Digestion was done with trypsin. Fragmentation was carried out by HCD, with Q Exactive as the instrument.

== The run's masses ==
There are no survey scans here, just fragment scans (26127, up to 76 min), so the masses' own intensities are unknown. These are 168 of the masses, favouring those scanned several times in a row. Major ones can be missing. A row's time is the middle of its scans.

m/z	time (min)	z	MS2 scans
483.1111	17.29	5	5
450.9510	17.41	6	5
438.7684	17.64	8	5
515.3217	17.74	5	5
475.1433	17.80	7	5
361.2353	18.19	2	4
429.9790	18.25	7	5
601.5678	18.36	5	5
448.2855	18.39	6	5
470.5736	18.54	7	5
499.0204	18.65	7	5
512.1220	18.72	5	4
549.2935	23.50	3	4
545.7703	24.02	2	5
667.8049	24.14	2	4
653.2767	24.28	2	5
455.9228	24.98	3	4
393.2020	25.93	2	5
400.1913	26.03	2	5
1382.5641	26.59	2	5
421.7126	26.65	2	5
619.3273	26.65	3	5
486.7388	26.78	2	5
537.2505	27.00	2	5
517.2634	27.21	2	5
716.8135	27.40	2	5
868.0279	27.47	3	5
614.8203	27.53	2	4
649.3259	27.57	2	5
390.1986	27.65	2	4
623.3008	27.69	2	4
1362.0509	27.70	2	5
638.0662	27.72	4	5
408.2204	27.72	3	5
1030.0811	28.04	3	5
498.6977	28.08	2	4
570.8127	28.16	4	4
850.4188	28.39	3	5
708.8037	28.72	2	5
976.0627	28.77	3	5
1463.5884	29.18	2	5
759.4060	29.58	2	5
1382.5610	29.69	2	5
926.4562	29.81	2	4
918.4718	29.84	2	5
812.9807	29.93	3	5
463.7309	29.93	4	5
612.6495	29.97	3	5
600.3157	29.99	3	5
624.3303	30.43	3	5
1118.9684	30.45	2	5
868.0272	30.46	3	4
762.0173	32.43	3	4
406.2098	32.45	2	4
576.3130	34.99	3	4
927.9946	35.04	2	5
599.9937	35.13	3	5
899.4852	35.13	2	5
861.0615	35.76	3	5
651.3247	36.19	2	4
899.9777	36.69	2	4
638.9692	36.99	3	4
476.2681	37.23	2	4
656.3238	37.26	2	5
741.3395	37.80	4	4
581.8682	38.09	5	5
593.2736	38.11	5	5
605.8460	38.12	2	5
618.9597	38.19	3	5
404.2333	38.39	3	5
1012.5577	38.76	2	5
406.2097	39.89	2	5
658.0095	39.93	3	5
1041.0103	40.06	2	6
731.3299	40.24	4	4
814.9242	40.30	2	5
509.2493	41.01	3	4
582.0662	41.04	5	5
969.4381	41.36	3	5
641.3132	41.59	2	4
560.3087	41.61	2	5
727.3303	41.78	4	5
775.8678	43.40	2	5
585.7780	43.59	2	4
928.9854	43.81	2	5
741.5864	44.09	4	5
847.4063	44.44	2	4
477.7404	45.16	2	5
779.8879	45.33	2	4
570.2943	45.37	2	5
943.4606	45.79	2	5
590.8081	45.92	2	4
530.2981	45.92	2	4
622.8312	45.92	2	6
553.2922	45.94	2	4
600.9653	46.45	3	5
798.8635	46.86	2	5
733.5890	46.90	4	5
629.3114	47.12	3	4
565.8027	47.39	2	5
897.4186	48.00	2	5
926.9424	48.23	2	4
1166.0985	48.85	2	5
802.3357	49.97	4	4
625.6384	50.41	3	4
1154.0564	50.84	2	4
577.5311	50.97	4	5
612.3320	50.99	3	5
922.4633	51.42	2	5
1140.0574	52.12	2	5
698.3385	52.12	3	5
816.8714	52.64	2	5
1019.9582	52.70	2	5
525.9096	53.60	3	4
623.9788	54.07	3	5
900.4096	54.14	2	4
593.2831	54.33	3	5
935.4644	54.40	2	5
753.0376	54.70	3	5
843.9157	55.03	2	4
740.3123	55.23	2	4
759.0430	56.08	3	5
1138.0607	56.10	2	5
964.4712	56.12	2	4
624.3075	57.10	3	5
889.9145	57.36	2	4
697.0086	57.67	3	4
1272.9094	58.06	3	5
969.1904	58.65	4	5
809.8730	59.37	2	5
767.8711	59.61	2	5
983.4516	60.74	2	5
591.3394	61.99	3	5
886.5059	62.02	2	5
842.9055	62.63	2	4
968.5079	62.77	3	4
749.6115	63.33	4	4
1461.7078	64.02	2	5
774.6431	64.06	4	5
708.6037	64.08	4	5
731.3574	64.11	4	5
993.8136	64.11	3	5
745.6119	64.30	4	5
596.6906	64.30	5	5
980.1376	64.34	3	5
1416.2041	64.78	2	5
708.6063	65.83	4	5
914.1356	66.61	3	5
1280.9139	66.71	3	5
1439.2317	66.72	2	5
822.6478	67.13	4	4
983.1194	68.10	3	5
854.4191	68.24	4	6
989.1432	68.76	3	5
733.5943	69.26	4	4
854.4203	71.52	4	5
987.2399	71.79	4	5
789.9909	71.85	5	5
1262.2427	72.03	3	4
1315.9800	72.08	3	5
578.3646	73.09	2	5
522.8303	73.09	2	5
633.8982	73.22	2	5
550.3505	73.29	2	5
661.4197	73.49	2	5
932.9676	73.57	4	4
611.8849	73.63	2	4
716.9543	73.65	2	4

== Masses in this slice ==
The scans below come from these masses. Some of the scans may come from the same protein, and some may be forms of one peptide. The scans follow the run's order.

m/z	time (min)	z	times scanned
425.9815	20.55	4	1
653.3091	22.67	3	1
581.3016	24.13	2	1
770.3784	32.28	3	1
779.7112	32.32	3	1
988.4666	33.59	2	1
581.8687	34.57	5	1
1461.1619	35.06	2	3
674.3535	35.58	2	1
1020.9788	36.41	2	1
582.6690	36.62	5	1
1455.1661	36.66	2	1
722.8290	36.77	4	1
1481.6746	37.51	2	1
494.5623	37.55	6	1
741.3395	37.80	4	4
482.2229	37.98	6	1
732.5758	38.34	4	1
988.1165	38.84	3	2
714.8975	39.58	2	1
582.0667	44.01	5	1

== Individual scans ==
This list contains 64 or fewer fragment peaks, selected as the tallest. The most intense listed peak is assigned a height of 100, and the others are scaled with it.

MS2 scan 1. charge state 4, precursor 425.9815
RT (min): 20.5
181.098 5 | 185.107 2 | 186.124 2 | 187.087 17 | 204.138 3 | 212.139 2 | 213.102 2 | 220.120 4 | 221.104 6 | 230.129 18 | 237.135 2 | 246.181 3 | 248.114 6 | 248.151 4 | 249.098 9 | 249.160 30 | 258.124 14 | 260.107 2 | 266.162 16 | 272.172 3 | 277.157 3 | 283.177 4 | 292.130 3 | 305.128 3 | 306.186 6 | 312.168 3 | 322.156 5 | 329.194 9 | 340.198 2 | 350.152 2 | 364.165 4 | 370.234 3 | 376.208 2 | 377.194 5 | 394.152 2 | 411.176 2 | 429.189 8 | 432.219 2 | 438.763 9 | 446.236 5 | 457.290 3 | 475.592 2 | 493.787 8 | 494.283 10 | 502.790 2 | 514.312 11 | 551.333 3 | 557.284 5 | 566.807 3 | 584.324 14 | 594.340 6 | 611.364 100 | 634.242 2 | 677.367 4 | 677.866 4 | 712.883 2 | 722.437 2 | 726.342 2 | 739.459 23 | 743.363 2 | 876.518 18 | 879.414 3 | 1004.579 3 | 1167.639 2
Peaks accounted for: [(272.172, "y2 +PR"), (329.194, "y3 +G"), (457.290, "y4 +K"), (514.312, "y5 +G"), (611.364, "y6 +P"), (306.186, "y6^2+"), (739.459, "y7 +K"), (370.234, "y7^2+"), (876.518, "y8 +H"), (438.763, "y8^2+"), (1004.579, "y9 +Q"), (502.790, "y9^2+"), (1167.639, "y10 +Y"), (584.324, "y10^2+"), (677.367, "y11^2+ +W"), (712.883, "y12^2+ +A"), (475.592, "y12^3+"), (277.157, "b2 +YI"), (312.168, "y3-17"), (594.340, "y6-17"), (722.437, "y7-17"), (494.283, "y9-17^2+"), (249.160, "a2"), (186.124, "int GK"), (230.129, "int AW-28"), (258.124, "int AW"), (266.162, "int HK"), (283.177, "int KPG"), (292.130, "int YQ"), (322.156, "int WY-28"), (340.198, "int PGKG"), (350.152, "int WY"), (429.189, "int YQH"), (557.284, "int YQHK"), (677.866, "y11^2+ 13C")]
First choice: YIAWYQHKPGKGPR, near certain

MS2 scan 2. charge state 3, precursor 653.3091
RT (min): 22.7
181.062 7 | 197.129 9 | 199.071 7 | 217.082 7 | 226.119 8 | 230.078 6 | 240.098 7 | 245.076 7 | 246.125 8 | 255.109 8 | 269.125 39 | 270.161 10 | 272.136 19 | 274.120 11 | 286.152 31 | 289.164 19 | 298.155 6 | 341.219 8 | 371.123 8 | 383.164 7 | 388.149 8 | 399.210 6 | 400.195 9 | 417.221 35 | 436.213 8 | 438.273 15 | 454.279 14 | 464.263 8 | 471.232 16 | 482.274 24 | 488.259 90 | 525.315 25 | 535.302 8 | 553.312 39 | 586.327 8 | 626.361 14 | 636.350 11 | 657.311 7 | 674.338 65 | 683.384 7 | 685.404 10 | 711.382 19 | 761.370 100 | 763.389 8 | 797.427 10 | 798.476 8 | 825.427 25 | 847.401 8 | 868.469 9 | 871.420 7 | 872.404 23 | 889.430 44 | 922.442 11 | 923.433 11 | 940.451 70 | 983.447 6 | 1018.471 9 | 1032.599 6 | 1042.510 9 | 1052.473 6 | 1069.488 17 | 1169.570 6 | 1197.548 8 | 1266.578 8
Peaks accounted for: [(289.164, "y2 +NR"), (417.221, "y3 +Q"), (488.259, "y4 +A"), (674.338, "y5 +W"), (761.370, "y6 +S"), (889.430, "y7 +Q"), (1018.471, "y8 +E"), (286.152, "b2 +ER"), (482.274, "b4 +PV"), (553.312, "b5 +A"), (711.382, "b7 +TG"), (825.427, "b8 +N"), (940.451, "b9 +D"), (1069.488, "b10 +E"), (1197.548, "b11 +Q"), (272.136, "y2-17"), (399.210, "y3-18"), (400.195, "y3-17"), (471.232, "y4-17"), (657.311, "y5-17"), (871.420, "y7-18"), (872.404, "y7-17"), (436.213, "y7-18^2+"), (269.125, "b2-17"), (464.263, "b4-18"), (535.302, "b5-18"), (636.350, "b6-18"), (922.442, "b9-18"), (923.433, "b9-17"), (1052.473, "b10-17"), (1266.578, "b12-18"), (454.279, "a4"), (525.315, "a5"), (683.384, "a7"), (797.427, "a8"), (197.129, "int PV"), (217.082, "int DE-28"), (230.078, "int ND"), (245.076, "int DE"), (246.125, "int SW-28"), (274.120, "int SW"), (388.149, "int TGND")]
First choice: ERPVATGNDEQSWAQNR, near certain

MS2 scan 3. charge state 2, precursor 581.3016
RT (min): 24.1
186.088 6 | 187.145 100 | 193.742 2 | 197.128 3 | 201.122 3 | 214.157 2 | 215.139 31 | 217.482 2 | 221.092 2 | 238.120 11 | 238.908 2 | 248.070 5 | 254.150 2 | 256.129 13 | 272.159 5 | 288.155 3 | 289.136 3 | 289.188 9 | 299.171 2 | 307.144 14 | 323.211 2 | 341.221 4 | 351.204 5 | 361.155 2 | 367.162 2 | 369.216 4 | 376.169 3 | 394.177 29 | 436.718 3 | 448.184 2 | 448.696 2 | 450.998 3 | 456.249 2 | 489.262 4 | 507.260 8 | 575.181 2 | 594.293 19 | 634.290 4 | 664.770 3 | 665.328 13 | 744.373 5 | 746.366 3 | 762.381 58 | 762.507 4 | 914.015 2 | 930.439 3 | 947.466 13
Peaks accounted for: [(307.144, "y2 +C(+57.02)K"), (394.177, "y3 +S"), (507.260, "y4 +I"), (594.293, "y5 +S"), (665.328, "y6 +A"), (762.381, "y7 +P"), (947.466, "y9 +GQ"), (215.139, "b2 +TI"), (272.159, "b3 +G"), (376.169, "y3-18"), (289.136, "y5-17^2+"), (744.373, "y7-18"), (436.718, "y8-18^2+"), (930.439, "y9-17"), (197.128, "b2-18"), (254.150, "b3-18"), (187.145, "a2"), (186.088, "int GQ"), (201.122, "int SI"), (238.120, "int PAS-18"), (248.070, "int SC(+57.02)"), (256.129, "int PAS"), (288.155, "int SIS"), (299.171, "int IGQ"), (361.155, "int ISC(+57.02)"), (369.216, "int PASI"), (448.184, "int SISC(+57.02)"), (456.249, "int PASIS")]
First choice: TIGQPASISC(+57.02)K, near certain

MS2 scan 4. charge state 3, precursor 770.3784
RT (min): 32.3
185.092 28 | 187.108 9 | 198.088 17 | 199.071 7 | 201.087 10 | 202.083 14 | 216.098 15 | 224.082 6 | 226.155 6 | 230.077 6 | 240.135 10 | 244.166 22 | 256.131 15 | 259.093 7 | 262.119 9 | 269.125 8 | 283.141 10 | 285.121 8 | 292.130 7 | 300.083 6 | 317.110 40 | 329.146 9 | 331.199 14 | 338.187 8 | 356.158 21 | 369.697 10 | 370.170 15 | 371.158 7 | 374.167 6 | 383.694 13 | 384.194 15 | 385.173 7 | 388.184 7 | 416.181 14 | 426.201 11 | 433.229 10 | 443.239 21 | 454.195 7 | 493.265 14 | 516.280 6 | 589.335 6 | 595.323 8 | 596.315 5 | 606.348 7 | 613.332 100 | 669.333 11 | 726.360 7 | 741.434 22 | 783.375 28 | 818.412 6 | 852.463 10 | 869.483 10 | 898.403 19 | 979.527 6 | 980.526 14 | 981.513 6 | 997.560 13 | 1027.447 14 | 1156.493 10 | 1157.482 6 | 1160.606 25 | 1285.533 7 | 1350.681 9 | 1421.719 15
Peaks accounted for: [(244.166, "y2 +PK"), (331.199, "y3 +S"), (516.280, "y5 +GQ"), (613.332, "y6 +P"), (741.434, "y7 +K"), (869.483, "y8 +Q"), (1160.606, "y10 +YQ"), (1350.681, "y11 +W(+3.99)"), (1421.719, "y12 +A"), (818.412, "y14^2+ +DV"), (374.167, "b4"), (226.155, "y2-18"), (595.323, "y6-18"), (852.463, "y8-17"), (979.527, "y9-18"), (980.526, "y9-17"), (269.125, "b3-18"), (356.158, "b4-18"), (283.141, "int PGQ"), (317.110, "int SND"), (329.146, "int NDV"), (370.170, "int PGQS"), (388.184, "int SVSN"), (416.181, "int VSND")]
First choice: ASQSVSNDVAW(+3.99)YQQKPGQSPK, very likely

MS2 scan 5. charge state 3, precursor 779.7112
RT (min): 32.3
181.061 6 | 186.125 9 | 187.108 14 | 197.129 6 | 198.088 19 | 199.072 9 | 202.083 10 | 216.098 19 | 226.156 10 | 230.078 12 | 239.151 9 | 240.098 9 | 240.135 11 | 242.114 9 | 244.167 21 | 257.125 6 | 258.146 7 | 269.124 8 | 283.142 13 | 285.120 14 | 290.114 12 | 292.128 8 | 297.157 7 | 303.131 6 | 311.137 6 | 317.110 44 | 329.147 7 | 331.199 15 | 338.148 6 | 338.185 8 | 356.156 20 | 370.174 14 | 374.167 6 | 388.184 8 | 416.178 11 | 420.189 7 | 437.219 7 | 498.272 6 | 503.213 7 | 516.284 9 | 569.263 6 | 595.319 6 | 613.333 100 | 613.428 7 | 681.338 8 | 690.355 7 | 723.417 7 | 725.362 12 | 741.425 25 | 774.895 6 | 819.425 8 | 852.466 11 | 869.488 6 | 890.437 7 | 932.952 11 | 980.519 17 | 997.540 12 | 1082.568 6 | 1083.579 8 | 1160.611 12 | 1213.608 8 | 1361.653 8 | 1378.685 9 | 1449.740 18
Against scan 4, this peptide measures about 28.00 Da heavier. Recurring here: scan 4's b4, y2, y3, y5, y6, y7, y8 and y10. Shifted by that mass: scan 4's y11 to 1378.685, y12 to 1449.740.
Peaks accounted for: [(244.167, "y2 +PK"), (331.199, "y3 +S"), (516.284, "y5 +GQ"), (613.333, "y6 +P"), (741.425, "y7 +K"), (869.488, "y8 +Q"), (997.540, "y9 +Q"), (1160.611, "y10 +Y"), (1378.685, "y11 +W(+31.99)"), (1449.740, "y12 +A"), (725.362, "y12^2+"), (774.895, "y13^2+ +V"), (932.952, "y16^2+ +SND"), (374.167, "b4"), (226.156, "y2-18"), (498.272, "y5-18"), (595.319, "y6-18"), (723.417, "y7-18"), (852.466, "y8-17"), (980.519, "y9-17"), (1361.653, "y11-17"), (681.338, "y11-17^2+"), (269.124, "b3-18"), (356.156, "b4-18"), (187.108, "int SV"), (198.088, "int SQ-18"), (202.083, "int SN"), (216.098, "int SQ"), (230.078, "int ND"), (257.125, "int QQ"), (283.142, "int PGQ"), (285.120, "int SQS-18"), (290.114, "int AW(+31.99)"), (292.128, "int YQ"), (303.131, "int SQS"), (317.110, "int SND"), (329.147, "int NDV"), (370.174, "int PGQS"), (388.184, "int SVSN"), (416.178, "int VSND"), (420.189, "int YQQ")]
First choice: ASQSVSNDVAW(+31.99)YQQKPGQSPK, very likely

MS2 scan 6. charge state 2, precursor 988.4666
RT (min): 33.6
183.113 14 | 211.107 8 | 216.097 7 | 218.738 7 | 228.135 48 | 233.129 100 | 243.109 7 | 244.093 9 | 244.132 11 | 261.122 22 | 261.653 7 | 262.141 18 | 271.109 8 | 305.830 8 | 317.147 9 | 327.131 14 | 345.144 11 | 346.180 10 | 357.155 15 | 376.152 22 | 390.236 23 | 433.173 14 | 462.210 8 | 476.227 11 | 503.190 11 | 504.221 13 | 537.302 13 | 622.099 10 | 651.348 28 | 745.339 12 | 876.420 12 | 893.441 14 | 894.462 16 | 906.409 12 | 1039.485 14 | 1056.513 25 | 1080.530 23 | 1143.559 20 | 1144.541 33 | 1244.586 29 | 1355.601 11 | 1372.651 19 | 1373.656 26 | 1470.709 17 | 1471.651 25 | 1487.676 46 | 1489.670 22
Peaks accounted for: [(262.141, "y2 +DK"), (390.236, "y3 +K"), (537.302, "y4 +F"), (651.348, "y5 +N"), (893.441, "y7 +NQ"), (1056.513, "y8 +Y"), (1244.586, "y10 +TS"), (1372.651, "y12 +GA"), (1487.676, "y13 +N(+0.98)"), (228.135, "b2 +IN"), (244.132, "y2-18"), (876.420, "y7-17"), (1039.485, "y8-17"), (211.107, "b2-17"), (906.409, "b16-17^2+"), (233.129, "int PY-28"), (243.109, "int NQ"), (244.093, "int N(+0.98)GA"), (261.122, "int PY"), (317.147, "int GATS"), (345.144, "int N(+0.98)GAT"), (357.155, "int NQN"), (376.152, "int PYN(+0.98)"), (433.173, "int PYN(+0.98)G"), (504.221, "int NQNF"), (1373.656, "y12 13C")]
First choice: INPYN(+0.98)GATSYNQNFKDK picked at isotope +1, very likely

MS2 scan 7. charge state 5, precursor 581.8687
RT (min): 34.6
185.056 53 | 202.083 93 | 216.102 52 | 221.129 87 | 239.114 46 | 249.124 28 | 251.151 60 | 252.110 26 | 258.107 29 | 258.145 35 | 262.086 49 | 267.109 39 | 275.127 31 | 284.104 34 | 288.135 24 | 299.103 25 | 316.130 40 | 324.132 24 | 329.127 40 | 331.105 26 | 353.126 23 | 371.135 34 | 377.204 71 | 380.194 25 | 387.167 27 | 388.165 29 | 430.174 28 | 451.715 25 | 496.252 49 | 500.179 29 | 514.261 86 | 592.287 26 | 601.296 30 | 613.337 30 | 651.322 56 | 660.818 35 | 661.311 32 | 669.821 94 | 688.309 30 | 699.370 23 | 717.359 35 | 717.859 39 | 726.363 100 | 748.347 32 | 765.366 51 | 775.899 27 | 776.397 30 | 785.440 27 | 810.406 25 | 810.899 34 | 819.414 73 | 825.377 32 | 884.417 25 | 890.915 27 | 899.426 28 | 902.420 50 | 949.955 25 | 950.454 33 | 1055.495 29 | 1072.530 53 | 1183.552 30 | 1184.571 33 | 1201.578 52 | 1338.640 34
Peaks accounted for: [(377.204, "y3 +TEK"), (514.261, "y4 +H"), (651.322, "y5 +H"), (765.366, "y6 +N"), (902.420, "y7 +H"), (451.715, "y7^2+"), (1072.530, "y9 +GL"), (1201.578, "y10 +E"), (601.296, "y10^2+"), (1338.640, "y11 +H"), (669.821, "y11^2+"), (726.363, "y12^2+ +L"), (775.899, "y13^2+ +V"), (819.414, "y14^2+ +S"), (899.426, "y15^2+ +C(+57.02)"), (949.955, "y16^2+ +T"), (202.083, "b2 +SN"), (388.165, "b3 +W"), (258.145, "y2-18"), (496.252, "y4-18"), (249.124, "y4-17^2+"), (748.347, "y6-17"), (884.417, "y7-18"), (1055.495, "y9-17"), (1183.552, "y10-18"), (592.287, "y10-18^2+"), (660.818, "y11-18^2+"), (661.311, "y11-17^2+"), (717.359, "y12-18^2+"), (717.859, "y12-17^2+"), (810.406, "y14-18^2+"), (810.899, "y14-17^2+"), (890.915, "y15-17^2+"), (185.056, "b2-17"), (371.135, "b3-17"), (500.179, "b4-17"), (239.114, "int HT"), (251.151, "int LH"), (252.110, "int HN"), (258.107, "int EAG"), (262.086, "int TC(+57.02)"), (267.109, "int HE"), (275.127, "int HH"), (288.135, "int WE-28"), (316.130, "int WE"), (324.132, "int HEG"), (380.194, "int LHE"), (387.167, "int WEA"), (430.174, "int NWE"), (776.397, "y13^2+ 13C"), (950.454, "y16^2+ 13C")]
First choice: SNWEAGNTFTC(+57.02)SVLHEGLHNHHTEK, near certain

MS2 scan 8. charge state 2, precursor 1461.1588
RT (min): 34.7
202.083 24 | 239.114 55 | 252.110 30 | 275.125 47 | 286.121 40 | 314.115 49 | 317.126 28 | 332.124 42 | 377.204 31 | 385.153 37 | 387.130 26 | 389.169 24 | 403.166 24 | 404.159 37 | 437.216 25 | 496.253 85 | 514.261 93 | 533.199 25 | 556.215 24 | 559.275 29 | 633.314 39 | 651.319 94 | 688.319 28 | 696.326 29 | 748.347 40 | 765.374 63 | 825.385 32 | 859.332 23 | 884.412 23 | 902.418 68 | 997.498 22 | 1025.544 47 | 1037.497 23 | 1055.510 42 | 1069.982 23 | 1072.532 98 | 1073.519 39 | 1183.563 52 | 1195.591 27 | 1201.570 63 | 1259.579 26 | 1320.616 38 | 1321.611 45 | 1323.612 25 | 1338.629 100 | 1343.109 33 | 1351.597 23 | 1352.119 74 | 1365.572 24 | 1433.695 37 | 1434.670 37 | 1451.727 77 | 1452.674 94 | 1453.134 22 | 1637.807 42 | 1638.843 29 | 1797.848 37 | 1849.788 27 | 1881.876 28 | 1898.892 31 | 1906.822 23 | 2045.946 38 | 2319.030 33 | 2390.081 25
Against scan 7, this peptide measures about 16.00 Da heavier. Shared peaks include scan 7's y3, y4, y5, y6, y7, y9, y10 and y11. Moved by the same mass: that scan's b3 to 404.159.
Peaks accounted for: [(377.204, "y3 +TEK"), (514.261, "y4 +H"), (651.319, "y5 +H"), (765.374, "y6 +N"), (902.418, "y7 +H"), (1072.532, "y9 +GL"), (1201.570, "y10 +E"), (1338.629, "y11 +H"), (1451.727, "y12 +L"), (1637.807, "y14 +SV"), (1797.848, "y15 +C(+57.02)"), (1898.892, "y16 +T"), (2045.946, "y17 +F"), (1259.579, "y22^2+"), (202.083, "b2 +SN"), (404.159, "b3 +W(+15.99)"), (533.199, "b4 +E"), (1849.788, "b16"), (1906.822, "b17 +G"), (496.253, "y4-18"), (633.314, "y5-18"), (748.347, "y6-17"), (884.412, "y7-18"), (997.498, "y8-18"), (1055.510, "y9-17"), (1183.563, "y10-18"), (1320.616, "y11-18"), (1321.611, "y11-17"), (1433.695, "y12-18"), (1434.670, "y12-17"), (1881.876, "y16-17"), (1351.597, "y23-18^2+"), (1352.119, "y23-17^2+"), (387.130, "b3-17"), (859.332, "b8-17"), (1069.982, "b19-18^2+"), (2390.081, "b21-18"), (239.114, "int HT"), (252.110, "int HN"), (275.125, "int HH"), (314.115, "int W(+15.99)E-18"), (317.126, "int NW(+15.99)"), (332.124, "int W(+15.99)E"), (389.169, "int HNH"), (437.216, "int LHEG")]
First choice: SNW(+15.99)EAGNTFTC(+57.02)SVLHEGLHNHHTEK, very likely

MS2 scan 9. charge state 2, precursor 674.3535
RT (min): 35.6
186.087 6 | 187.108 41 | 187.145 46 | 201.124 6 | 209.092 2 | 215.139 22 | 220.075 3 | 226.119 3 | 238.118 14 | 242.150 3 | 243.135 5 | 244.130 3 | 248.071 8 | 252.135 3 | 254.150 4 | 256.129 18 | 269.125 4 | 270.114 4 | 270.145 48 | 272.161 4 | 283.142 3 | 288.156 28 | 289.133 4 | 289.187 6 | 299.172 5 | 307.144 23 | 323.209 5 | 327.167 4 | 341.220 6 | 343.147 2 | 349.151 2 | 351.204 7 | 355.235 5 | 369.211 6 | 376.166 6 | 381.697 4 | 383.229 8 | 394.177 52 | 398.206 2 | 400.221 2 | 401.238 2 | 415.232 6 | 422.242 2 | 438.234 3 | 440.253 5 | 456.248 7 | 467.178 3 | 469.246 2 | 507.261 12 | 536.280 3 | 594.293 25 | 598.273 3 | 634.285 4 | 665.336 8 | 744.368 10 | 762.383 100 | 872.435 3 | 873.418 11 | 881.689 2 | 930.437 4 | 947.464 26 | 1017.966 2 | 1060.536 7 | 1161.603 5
Against scan 3, the neutral mass is about 186.10 Da heavier. Recurring here: scan 3's y2, y3, y4, y5, y6, y7 and y9. Moved by the same mass: scan 3's b2 to 401.238 (b4 here).
Peaks accounted for: [(307.144, "y2 +C(+57.02)K"), (394.177, "y3 +S"), (507.261, "y4 +I"), (594.293, "y5 +S"), (665.336, "y6 +A"), (762.383, "y7 +P"), (381.697, "y7^2+"), (947.464, "y9 +GQ"), (1161.603, "y11 +TI"), (187.108, "b2 +SV"), (288.156, "b3 +T"), (401.238, "b4 +I"), (289.133, "y2-18"), (376.166, "y3-18"), (744.368, "y7-18"), (872.435, "y8-18"), (873.418, "y8-17"), (930.437, "y9-17"), (270.145, "b3-18"), (383.229, "b4-18"), (440.253, "b5-18"), (186.087, "int GQ"), (187.145, "int TI-28"), (201.124, "int VT"), (215.139, "int TI"), (220.075, "int SC(+57.02)-28"), (226.119, "int QP"), (238.118, "int PAS-18"), (248.071, "int SC(+57.02)"), (254.150, "int TIG-18"), (256.129, "int PAS"), (272.161, "int TIG"), (283.142, "int GQP"), (299.172, "int IGQ"), (400.221, "int TIGQ"), (456.248, "int PASIS")]
First choice: SVTIGQPASISC(+57.02)K, near certain

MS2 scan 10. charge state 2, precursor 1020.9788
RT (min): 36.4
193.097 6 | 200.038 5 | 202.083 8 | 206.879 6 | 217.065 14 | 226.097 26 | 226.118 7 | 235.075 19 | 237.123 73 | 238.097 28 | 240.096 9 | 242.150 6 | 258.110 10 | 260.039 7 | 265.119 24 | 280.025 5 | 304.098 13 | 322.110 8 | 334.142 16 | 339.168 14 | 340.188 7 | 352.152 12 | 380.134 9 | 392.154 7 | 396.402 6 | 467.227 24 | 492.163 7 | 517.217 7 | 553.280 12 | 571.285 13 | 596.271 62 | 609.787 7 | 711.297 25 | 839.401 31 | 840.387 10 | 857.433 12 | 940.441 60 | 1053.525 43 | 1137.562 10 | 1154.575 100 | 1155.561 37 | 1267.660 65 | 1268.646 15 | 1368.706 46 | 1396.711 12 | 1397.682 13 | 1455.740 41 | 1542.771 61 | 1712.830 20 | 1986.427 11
Peaks accounted for: [(467.227, "y3 +YER"), (596.271, "y4 +E"), (711.297, "y5 +D"), (839.401, "y6 +K"), (940.441, "y7 +T"), (1053.525, "y8 +L"), (1154.575, "y9 +T"), (1267.660, "y10 +L"), (1368.706, "y11 +T"), (1455.740, "y12 +S"), (1542.771, "y13 +S"), (265.119, "b2 +TY"), (352.152, "b3 +S"), (1712.830, "y15-64"), (334.142, "b3-18"), (237.123, "a2"), (217.065, "int SM(+15.99)-18"), (235.075, "int SM(+15.99)"), (304.098, "int SM(+15.99)S-18"), (322.110, "int SM(+15.99)S")]
First choice: TYSM(+15.99)SSTLTLTKDEYER, near certain

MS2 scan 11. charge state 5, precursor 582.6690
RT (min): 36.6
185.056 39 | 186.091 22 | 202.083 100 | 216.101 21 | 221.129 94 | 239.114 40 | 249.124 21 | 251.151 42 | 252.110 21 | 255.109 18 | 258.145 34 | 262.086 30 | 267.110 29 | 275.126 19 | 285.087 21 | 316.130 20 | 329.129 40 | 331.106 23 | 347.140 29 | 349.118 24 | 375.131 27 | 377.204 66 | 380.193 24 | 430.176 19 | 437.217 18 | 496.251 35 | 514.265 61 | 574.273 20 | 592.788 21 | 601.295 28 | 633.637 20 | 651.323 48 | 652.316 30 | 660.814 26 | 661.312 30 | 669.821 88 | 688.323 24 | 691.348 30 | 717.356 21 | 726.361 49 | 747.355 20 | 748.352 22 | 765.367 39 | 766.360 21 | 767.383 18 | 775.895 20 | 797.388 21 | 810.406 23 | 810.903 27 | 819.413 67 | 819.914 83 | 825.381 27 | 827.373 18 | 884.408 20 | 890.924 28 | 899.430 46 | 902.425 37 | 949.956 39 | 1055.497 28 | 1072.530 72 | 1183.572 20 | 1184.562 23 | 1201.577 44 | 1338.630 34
Against scan 7, the neutral mass is about 4.00 Da heavier. The peaks in common include scan 7's y10^2+, y11, y11^2+, y12^2+, y13^2+, y14^2+, y15^2+ and y16^2+.
Peaks accounted for: [(377.204, "y3 +TEK"), (514.265, "y4 +H"), (651.323, "y5 +H"), (765.367, "y6 +N"), (902.425, "y7 +H"), (1072.530, "y9 +GL"), (1201.577, "y10 +E"), (601.295, "y10^2+"), (1338.630, "y11 +H"), (669.821, "y11^2+"), (726.361, "y12^2+ +L"), (775.895, "y13^2+ +V"), (819.413, "y14^2+ +S"), (899.430, "y15^2+ +C(+57.02)"), (949.956, "y16^2+ +T"), (633.637, "y16^3+"), (202.083, "b2 +SN"), (258.145, "y2-18"), (496.251, "y4-18"), (249.124, "y4-17^2+"), (747.355, "y6-18"), (884.408, "y7-18"), (1055.497, "y9-17"), (1183.572, "y10-18"), (660.814, "y11-18^2+"), (661.312, "y11-17^2+"), (717.356, "y12-18^2+"), (767.383, "y13-17^2+"), (810.406, "y14-18^2+"), (810.903, "y14-17^2+"), (890.924, "y15-17^2+"), (185.056, "b2-17"), (375.131, "b3-17"), (216.101, "int NT"), (239.114, "int HT"), (251.151, "int LH"), (252.110, "int HN"), (262.086, "int TC(+57.02)"), (267.110, "int HE"), (275.126, "int HH"), (329.129, "int C(+57.02)SV-18"), (331.106, "int TC(+57.02)S-18"), (347.140, "int C(+57.02)SV"), (349.118, "int TC(+57.02)S"), (380.193, "int LHE"), (437.217, "int LHEG"), (819.914, "y14^2+ 13C")]
First choice: SNW(+3.99)EAGNTFTC(+57.02)SVLHEGLHNHHTEK, very likely

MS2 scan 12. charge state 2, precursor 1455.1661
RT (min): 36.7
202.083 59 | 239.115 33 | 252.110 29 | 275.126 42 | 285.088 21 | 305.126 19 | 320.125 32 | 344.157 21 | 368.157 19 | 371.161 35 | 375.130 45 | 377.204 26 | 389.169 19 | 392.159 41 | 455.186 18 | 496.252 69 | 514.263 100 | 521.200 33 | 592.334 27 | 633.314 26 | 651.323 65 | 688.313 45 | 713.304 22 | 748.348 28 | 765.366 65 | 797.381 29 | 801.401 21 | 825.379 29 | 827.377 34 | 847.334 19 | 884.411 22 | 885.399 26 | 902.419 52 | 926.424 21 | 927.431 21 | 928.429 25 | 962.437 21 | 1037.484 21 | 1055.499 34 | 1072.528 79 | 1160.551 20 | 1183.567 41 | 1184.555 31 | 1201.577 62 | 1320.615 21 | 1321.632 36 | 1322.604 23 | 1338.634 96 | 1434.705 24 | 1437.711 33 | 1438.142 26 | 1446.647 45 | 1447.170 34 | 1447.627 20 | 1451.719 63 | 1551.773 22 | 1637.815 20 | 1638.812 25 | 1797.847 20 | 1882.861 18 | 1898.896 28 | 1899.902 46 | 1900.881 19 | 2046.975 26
Same neutral mass as scan 11, in a different charge state and at about the same time. Shared peaks include that scan's y3, y4, y5, y6, y7, y9, y10 and y11.
Peaks accounted for: [(377.204, "y3 +TEK"), (514.263, "y4 +H"), (651.323, "y5 +H"), (765.366, "y6 +N"), (902.419, "y7 +H"), (1072.528, "y9 +GL"), (1201.577, "y10 +E"), (1338.634, "y11 +H"), (1451.719, "y12 +L"), (1637.815, "y14 +SV"), (1797.847, "y15 +C(+57.02)"), (1898.896, "y16 +T"), (202.083, "b2 +SN"), (392.159, "b3 +W(+3.99)"), (521.200, "b4 +E"), (496.252, "y4-18"), (633.314, "y5-18"), (884.411, "y7-18"), (885.399, "y7-17"), (1055.499, "y9-17"), (1183.567, "y10-18"), (1184.555, "y10-17"), (1320.615, "y11-18"), (375.130, "b3-17"), (1446.647, "precursor-17^2+"), (239.115, "int HT"), (252.110, "int HN"), (275.126, "int HH"), (305.126, "int NW(+3.99)"), (320.125, "int W(+3.99)E"), (344.157, "int AGNT"), (368.157, "int HTE"), (389.169, "int HNH"), (1638.812, "y14 13C"), (1899.902, "y16 13C")]
First choice: SNW(+3.99)EAGNTFTC(+57.02)SVLHEGLHNHHTEK, very likely

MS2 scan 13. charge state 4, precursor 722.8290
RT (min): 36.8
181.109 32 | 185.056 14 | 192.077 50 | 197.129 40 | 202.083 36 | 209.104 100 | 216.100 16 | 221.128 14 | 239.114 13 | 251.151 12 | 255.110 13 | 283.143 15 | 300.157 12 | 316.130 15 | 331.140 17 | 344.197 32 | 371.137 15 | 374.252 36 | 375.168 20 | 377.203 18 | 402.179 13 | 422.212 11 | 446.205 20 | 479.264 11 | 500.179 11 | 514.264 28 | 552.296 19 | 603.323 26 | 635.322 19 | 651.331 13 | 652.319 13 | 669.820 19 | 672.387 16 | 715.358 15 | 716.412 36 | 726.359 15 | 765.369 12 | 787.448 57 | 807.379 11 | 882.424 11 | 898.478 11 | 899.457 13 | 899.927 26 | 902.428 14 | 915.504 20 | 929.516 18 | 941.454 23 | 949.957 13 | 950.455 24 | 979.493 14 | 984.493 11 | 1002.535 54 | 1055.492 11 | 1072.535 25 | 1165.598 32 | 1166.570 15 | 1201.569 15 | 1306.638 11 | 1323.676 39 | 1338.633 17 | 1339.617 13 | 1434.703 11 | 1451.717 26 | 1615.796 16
Peaks accounted for: [(377.203, "y3 +TEK"), (514.264, "y4 +H"), (651.331, "y5 +H"), (765.369, "y6 +N"), (902.428, "y7 +H"), (1072.535, "y9 +GL"), (1201.569, "y10 +E"), (1338.633, "y11 +H"), (669.820, "y11^2+"), (1451.717, "y12 +L"), (726.359, "y12^2+"), (949.957, "y16^2+"), (202.083, "b2 +SN"), (1055.492, "y9-17"), (1434.703, "y12-17"), (941.454, "y16-17^2+"), (185.056, "b2-17"), (371.137, "b3-17"), (500.179, "b4-17"), (300.157, "int EGL"), (479.264, "int VLHE"), (950.455, "y16^2+ 13C")]
First choice: SNWEAGN(-17.03)TFTC(+57.02)SVLHEGLHNHHTEK, long shot or SN(-17.03)WEAGNTFTC(+57.02)SVLHEGLHNHHTEK, long shot
Positional isomers that this scan does not fully resolve.

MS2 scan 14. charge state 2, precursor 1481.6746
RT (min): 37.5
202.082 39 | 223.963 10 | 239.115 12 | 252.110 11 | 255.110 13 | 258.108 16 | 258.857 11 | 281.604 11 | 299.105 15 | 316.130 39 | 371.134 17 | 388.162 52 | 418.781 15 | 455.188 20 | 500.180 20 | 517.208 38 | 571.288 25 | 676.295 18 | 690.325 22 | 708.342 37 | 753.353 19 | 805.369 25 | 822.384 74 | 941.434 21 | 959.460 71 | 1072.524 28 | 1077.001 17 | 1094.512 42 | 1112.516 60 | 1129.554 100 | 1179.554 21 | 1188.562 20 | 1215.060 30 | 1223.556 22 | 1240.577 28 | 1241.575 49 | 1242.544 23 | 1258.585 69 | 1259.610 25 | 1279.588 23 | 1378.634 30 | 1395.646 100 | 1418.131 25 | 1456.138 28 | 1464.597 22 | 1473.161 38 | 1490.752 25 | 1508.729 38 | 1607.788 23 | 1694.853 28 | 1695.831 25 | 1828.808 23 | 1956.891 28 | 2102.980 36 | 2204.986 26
Peaks accounted for: [(571.288, "y4"), (708.342, "y5 +H"), (822.384, "y6 +N"), (959.460, "y7 +H"), (1072.524, "y8 +L"), (1129.554, "y9 +G"), (1258.585, "y10 +E"), (1395.646, "y11 +H"), (1508.729, "y12 +L"), (1607.788, "y13 +V"), (1694.853, "y14 +S"), (2102.980, "y17 +FTC(+57.02)"), (1223.556, "y21^2+"), (202.082, "b2 +SN"), (388.162, "b3 +W"), (517.208, "b4 +E"), (690.325, "y5-18"), (805.369, "y6-17"), (941.434, "y7-18"), (1112.516, "y9-17"), (1240.577, "y10-18"), (1241.575, "y10-17"), (1378.634, "y11-17"), (1490.752, "y12-18"), (1179.554, "y20-17^2+"), (1215.060, "y21-17^2+"), (1279.588, "y22-17^2+"), (371.134, "b3-17"), (500.180, "b4-17"), (1473.161, "precursor-17^2+"), (252.110, "int HN"), (258.108, "int EAG"), (316.130, "int WE")]
First choice: SNWEAGNTFTC(+57.02)SVLHEGLHNHH(+57.02)TEK, toss-up or SNWEAGNTFTC(+57.02)SVLHEGLHNHHTE(+57.02)K, long shot
Positional isomers that this scan does not fully resolve.

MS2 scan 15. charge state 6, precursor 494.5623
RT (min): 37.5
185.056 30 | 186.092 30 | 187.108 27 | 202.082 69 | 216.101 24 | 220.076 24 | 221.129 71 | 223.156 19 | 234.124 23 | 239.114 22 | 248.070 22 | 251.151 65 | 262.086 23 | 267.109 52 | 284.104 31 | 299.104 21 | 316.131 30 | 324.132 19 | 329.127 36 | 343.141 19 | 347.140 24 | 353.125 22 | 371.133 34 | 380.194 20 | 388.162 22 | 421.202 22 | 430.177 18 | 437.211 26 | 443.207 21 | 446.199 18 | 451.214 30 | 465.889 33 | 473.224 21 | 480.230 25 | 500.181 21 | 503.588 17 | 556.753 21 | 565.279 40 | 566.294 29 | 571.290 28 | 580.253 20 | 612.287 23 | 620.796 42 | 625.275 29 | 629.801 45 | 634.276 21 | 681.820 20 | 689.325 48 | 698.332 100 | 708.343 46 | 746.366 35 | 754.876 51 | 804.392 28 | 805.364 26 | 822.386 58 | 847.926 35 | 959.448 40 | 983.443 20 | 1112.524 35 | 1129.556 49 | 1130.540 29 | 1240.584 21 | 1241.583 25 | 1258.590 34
Peaks accounted for: [(571.290, "y4"), (708.343, "y5 +H"), (822.386, "y6 +N"), (959.448, "y7 +H"), (480.230, "y7^2+"), (1129.556, "y9 +GL"), (565.279, "y9^2+"), (1258.590, "y10 +E"), (629.801, "y10^2+"), (698.332, "y11^2+ +H"), (465.889, "y11^3+"), (754.876, "y12^2+ +L"), (503.588, "y12^3+"), (847.926, "y14^2+ +SV"), (202.082, "b2 +SN"), (388.162, "b3 +W"), (805.364, "y6-17"), (1112.524, "y9-17"), (1240.584, "y10-18"), (1241.583, "y10-17"), (620.796, "y10-18^2+"), (689.325, "y11-18^2+"), (746.366, "y12-17^2+"), (185.056, "b2-17"), (371.133, "b3-17"), (500.181, "b4-17"), (187.108, "int SV"), (220.076, "int C(+57.02)S-28"), (223.156, "int LH-28"), (239.114, "int HE-28"), (248.070, "int C(+57.02)S"), (251.151, "int LH"), (262.086, "int TC(+57.02)"), (267.109, "int HE"), (316.131, "int WE"), (324.132, "int HEG"), (329.127, "int C(+57.02)SV-18"), (347.140, "int C(+57.02)SV"), (380.194, "int LHE"), (430.177, "int NWE")]
First choice: SNWEAGNTFTC(+57.02)SVLHEGLHNHH(+57.02)TEK, long shot or SNWEAGNTFTC(+57.02)SVLHEGLHNHHTEK(+57.02), long shot or SNWEAGNTFTC(+57.02)SVLHEGLHNHHTE(+57.02)K, long shot or SNWEAGNTFTC(+57.02)SVLHEGLHNH(+57.02)HTEK, long shot
Positional isomers that this scan does not fully resolve.

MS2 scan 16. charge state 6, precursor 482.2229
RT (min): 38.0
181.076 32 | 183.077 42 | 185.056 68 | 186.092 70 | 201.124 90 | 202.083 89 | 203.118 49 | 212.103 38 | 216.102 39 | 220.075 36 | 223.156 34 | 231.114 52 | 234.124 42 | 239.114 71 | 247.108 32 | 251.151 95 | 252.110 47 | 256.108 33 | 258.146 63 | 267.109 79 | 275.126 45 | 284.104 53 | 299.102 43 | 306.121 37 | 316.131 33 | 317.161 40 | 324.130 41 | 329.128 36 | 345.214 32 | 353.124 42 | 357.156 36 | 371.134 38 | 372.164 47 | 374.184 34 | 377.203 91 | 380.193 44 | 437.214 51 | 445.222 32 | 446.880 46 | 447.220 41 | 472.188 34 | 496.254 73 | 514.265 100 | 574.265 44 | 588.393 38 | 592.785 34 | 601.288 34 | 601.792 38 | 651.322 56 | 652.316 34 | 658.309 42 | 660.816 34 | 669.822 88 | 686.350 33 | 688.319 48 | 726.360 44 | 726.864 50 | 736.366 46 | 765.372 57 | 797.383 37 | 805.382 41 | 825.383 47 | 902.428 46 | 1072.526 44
Peaks accounted for: [(377.203, "y3 +TEK"), (514.265, "y4 +H"), (651.322, "y5 +H"), (765.372, "y6 +N"), (902.428, "y7 +H"), (1072.526, "y9 +GL"), (601.288, "y10^2+ +E"), (669.822, "y11^2+ +H"), (446.880, "y11^3+"), (726.360, "y12^2+ +L"), (185.056, "b2 +SN(-17.03)"), (371.134, "b3 +W"), (258.146, "y2-18"), (496.254, "y4-18"), (317.161, "y5-18^2+"), (374.184, "y6-18^2+"), (592.785, "y10-17^2+"), (660.816, "y11-18^2+"), (353.124, "b3-18"), (306.121, "int HEG-18"), (324.130, "int HEG"), (380.193, "int LHE"), (437.214, "int LHEG"), (601.792, "y10^2+ 13C"), (726.864, "y12^2+ 13C")]
First choice: SN(-17.03)WEAGNTFTC(+57.02)SVLHEGLHNHHTEK, long shot

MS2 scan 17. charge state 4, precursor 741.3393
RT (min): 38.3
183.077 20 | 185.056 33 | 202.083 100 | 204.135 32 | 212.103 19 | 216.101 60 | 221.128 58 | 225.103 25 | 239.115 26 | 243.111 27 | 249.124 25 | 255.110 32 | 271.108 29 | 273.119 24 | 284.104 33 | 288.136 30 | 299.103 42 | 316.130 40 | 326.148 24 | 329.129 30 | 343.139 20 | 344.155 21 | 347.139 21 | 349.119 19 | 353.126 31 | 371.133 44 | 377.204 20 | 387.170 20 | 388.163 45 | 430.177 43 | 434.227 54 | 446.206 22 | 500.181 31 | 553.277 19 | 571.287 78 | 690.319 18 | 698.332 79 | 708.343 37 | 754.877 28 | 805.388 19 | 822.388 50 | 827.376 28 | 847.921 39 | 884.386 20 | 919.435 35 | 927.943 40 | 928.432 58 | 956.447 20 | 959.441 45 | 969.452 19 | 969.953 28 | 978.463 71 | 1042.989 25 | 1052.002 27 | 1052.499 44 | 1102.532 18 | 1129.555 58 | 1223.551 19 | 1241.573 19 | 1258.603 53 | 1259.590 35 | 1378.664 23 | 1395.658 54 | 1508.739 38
Relative to scan 7, this peptide measures about 57.02 Da heavier. The peaks in common include scan 7's b2 and b3. Shifted by that mass: that scan's y3 to 434.227, y4 to 571.287, y5 to 708.343, y6 to 822.388, y7 to 959.441.
Peaks accounted for: [(204.135, "y1 +K(+57.02)"), (434.227, "y3 +TE"), (571.287, "y4 +H"), (708.343, "y5 +H"), (822.388, "y6 +N"), (959.441, "y7 +H"), (1129.555, "y9 +GL"), (1258.603, "y10 +E"), (1395.658, "y11 +H"), (698.332, "y11^2+"), (1508.739, "y12 +L"), (754.877, "y12^2+"), (847.921, "y14^2+ +SV"), (927.943, "y15^2+ +C(+57.02)"), (978.463, "y16^2+ +T"), (1052.002, "y17^2+ +F"), (1102.532, "y18^2+ +T"), (202.083, "b2 +SN"), (388.163, "b3 +W"), (553.277, "y4-18"), (1241.573, "y10-17"), (919.435, "y15-17^2+"), (969.452, "y16-18^2+"), (969.953, "y16-17^2+"), (1042.989, "y17-18^2+"), (185.056, "b2-17"), (371.133, "b3-17"), (500.181, "b4-17"), (216.101, "int NT"), (221.128, "int TF-28"), (239.115, "int HT"), (243.111, "int AGN"), (249.124, "int TF"), (255.110, "int GNT-18"), (273.119, "int GNT"), (288.136, "int WE-28"), (316.130, "int WE"), (329.129, "int C(+57.02)SV-18"), (347.139, "int C(+57.02)SV"), (349.119, "int TC(+57.02)S"), (387.170, "int WEA"), (430.177, "int NWE"), (1052.499, "y17^2+ 13C")]
First choice: SNWEAGNTFTC(+57.02)SVLHEGLHNHHTEK(+57.02), likely or SNWEAGNTFTC(+57.02)SVLHEGLHNHH(+57.02)TEK, long shot
Positional isomers that this scan does not fully resolve.

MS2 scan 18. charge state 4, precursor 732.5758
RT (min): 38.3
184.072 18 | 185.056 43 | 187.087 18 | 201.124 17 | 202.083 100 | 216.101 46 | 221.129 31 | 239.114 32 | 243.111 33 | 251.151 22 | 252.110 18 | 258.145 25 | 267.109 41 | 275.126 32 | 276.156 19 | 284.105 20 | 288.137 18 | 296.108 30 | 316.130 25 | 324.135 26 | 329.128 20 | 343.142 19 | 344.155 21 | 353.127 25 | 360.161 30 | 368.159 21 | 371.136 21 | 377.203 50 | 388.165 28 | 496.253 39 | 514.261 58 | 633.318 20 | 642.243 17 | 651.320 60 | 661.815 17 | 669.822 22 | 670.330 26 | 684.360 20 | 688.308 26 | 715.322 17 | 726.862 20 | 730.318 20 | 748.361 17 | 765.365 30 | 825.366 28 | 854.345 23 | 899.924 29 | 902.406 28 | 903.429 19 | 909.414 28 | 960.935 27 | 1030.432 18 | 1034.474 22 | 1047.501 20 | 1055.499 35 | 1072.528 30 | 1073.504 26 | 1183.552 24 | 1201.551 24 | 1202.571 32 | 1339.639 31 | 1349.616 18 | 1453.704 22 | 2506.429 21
Peaks accounted for: none
First choice: not identified

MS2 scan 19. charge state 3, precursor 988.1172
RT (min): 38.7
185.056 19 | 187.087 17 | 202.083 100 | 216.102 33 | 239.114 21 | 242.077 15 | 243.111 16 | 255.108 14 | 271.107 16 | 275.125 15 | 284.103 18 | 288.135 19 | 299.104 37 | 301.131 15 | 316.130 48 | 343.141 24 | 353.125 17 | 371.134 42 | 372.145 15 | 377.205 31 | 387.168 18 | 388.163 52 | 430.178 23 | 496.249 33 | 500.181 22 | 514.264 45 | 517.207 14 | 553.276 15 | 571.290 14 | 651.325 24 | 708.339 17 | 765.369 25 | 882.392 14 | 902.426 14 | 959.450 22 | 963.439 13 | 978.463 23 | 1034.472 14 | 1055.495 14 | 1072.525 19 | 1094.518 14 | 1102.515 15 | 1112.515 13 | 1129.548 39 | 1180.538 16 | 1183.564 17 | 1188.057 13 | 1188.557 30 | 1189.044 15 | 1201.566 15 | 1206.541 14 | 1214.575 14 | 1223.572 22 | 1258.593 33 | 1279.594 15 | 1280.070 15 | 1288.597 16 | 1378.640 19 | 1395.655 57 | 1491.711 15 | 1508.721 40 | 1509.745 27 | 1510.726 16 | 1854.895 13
Peaks accounted for: none
First choice: no reliable match

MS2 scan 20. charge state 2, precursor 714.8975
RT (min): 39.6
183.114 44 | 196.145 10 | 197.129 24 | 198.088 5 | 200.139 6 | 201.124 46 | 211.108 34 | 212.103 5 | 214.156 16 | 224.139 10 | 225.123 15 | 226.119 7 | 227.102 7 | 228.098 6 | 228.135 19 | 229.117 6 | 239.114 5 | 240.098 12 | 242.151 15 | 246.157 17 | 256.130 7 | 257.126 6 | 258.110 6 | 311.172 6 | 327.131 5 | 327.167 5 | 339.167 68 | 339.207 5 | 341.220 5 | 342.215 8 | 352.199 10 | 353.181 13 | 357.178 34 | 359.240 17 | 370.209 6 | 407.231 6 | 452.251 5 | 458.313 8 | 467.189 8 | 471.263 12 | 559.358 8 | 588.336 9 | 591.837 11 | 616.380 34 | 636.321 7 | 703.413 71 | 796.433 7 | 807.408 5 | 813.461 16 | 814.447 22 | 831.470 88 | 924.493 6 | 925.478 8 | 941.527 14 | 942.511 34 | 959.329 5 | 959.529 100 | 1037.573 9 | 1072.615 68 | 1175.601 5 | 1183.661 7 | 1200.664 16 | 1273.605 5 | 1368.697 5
Peaks accounted for: [(246.157, "y2 +AR"), (359.240, "y3 +L"), (458.313, "y4 +V"), (559.358, "y5 +T"), (616.380, "y6 +G"), (703.413, "y7 +S"), (831.470, "y8 +Q"), (959.529, "y9 +Q"), (1072.615, "y10 +L"), (1200.664, "y11 +Q"), (229.117, "b2 +EV"), (357.178, "b3 +Q"), (342.215, "y3-17"), (813.461, "y8-18"), (814.447, "y8-17"), (407.231, "y8-18^2+"), (941.527, "y9-18"), (942.511, "y9-17"), (471.263, "y9-18^2+"), (591.837, "y11-18^2+"), (211.108, "b2-18"), (339.167, "b3-18"), (452.251, "b4-18"), (201.124, "a2"), (200.139, "int VQ-28"), (214.156, "int QL-28"), (228.135, "int VQ"), (242.151, "int QL"), (257.126, "int QQ"), (341.220, "int VQL"), (370.209, "int QLQ")]
First choice: EVQLQQSGTVLAR, near certain

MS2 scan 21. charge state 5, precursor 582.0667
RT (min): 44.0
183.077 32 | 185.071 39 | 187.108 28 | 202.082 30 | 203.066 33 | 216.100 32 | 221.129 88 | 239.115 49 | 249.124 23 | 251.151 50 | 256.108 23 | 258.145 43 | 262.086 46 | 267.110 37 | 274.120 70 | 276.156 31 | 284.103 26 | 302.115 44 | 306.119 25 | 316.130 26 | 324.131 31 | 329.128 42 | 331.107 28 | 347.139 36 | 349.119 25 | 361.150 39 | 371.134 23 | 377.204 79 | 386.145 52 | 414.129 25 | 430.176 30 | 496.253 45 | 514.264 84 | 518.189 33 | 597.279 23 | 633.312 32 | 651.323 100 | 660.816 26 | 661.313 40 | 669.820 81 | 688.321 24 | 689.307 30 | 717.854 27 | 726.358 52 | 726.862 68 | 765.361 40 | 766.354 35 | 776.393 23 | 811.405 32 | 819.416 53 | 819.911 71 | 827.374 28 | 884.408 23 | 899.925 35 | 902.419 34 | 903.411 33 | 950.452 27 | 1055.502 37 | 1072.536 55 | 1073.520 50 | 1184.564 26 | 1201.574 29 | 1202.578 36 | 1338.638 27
Compared with scan 7, this peptide measures about 0.99 Da heavier. Shared peaks include that scan's y6, y7, y9, y10, y11, y11^2+, y12^2+ and y14^2+. Moved by the same mass: that scan's b2 to 203.066.
Peaks accounted for: [(276.156, "y2 +EK"), (377.204, "y3 +T"), (514.264, "y4 +H"), (651.323, "y5 +H"), (765.361, "y6 +N"), (902.419, "y7 +H"), (1072.536, "y9 +GL"), (1201.574, "y10 +E"), (1338.638, "y11 +H"), (669.820, "y11^2+"), (726.358, "y12^2+ +L"), (819.416, "y14^2+ +SV"), (203.066, "b2 +SN(+0.98)"), (518.189, "b4 +WE"), (258.145, "y2-18"), (496.253, "y4-18"), (249.124, "y4-17^2+"), (633.312, "y5-18"), (884.408, "y7-18"), (1055.502, "y9-17"), (660.816, "y11-18^2+"), (661.313, "y11-17^2+"), (717.854, "y12-17^2+"), (371.134, "b3-18"), (361.150, "a3"), (187.108, "int SV"), (216.100, "int NT"), (239.115, "int HT"), (251.151, "int LH"), (262.086, "int TC(+57.02)"), (267.110, "int HE"), (274.120, "int N(+0.98)W-28"), (302.115, "int N(+0.98)W"), (306.119, "int HEG-18"), (316.130, "int WE"), (324.131, "int HEG"), (329.128, "int C(+57.02)SV-18"), (331.107, "int TC(+57.02)S-18"), (347.139, "int C(+57.02)SV"), (349.119, "int TC(+57.02)S"), (726.862, "y12^2+ 13C"), (819.911, "y14^2+ 13C"), (1202.578, "y10 13C")]
First choice: SN(+0.98)WEAGNTFTC(+57.02)SVLHEGLHNHHTEK, likely

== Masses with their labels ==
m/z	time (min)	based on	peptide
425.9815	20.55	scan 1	YIAWYQHKPGKGPR
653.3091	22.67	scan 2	ERPVATGNDEQSWAQNR
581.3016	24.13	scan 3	TIGQPASISC(+57.02)K
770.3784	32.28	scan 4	ASQSVSNDVAW(+3.99)YQQKPGQSPK
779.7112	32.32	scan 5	ASQSVSNDVAW(+31.99)YQQKPGQSPK
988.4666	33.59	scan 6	INPYN(+0.98)GATSYNQNFKDK picked at isotope +1
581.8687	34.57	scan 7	SNWEAGNTFTC(+57.02)SVLHEGLHNHHTEK
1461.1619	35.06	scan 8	SNW(+15.99)EAGNTFTC(+57.02)SVLHEGLHNHHTEK
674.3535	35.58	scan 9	SVTIGQPASISC(+57.02)K
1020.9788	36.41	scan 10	TYSM(+15.99)SSTLTLTKDEYER
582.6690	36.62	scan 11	SNW(+3.99)EAGNTFTC(+57.02)SVLHEGLHNHHTEK
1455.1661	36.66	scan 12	SNW(+3.99)EAGNTFTC(+57.02)SVLHEGLHNHHTEK
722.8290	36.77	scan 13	SNWEAGN(-17.03)TFTC(+57.02)SVLHEGLHNHHTEK (only a guess)
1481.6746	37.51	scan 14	SNWEAGNTFTC(+57.02)SVLHEGLHNHH(+57.02)TEK (only a guess)
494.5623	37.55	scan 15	SNWEAGNTFTC(+57.02)SVLHEGLHNHH(+57.02)TEK (only a guess)
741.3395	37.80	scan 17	SNWEAGNTFTC(+57.02)SVLHEGLHNHHTEK(+57.02) (uncertain)
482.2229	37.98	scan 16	SN(-17.03)WEAGNTFTC(+57.02)SVLHEGLHNHHTEK (only a guess)
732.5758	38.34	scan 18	not assigned
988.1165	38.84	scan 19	not assigned
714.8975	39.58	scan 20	EVQLQQSGTVLAR
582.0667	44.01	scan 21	SN(+0.98)WEAGNTFTC(+57.02)SVLHEGLHNHHTEK (uncertain)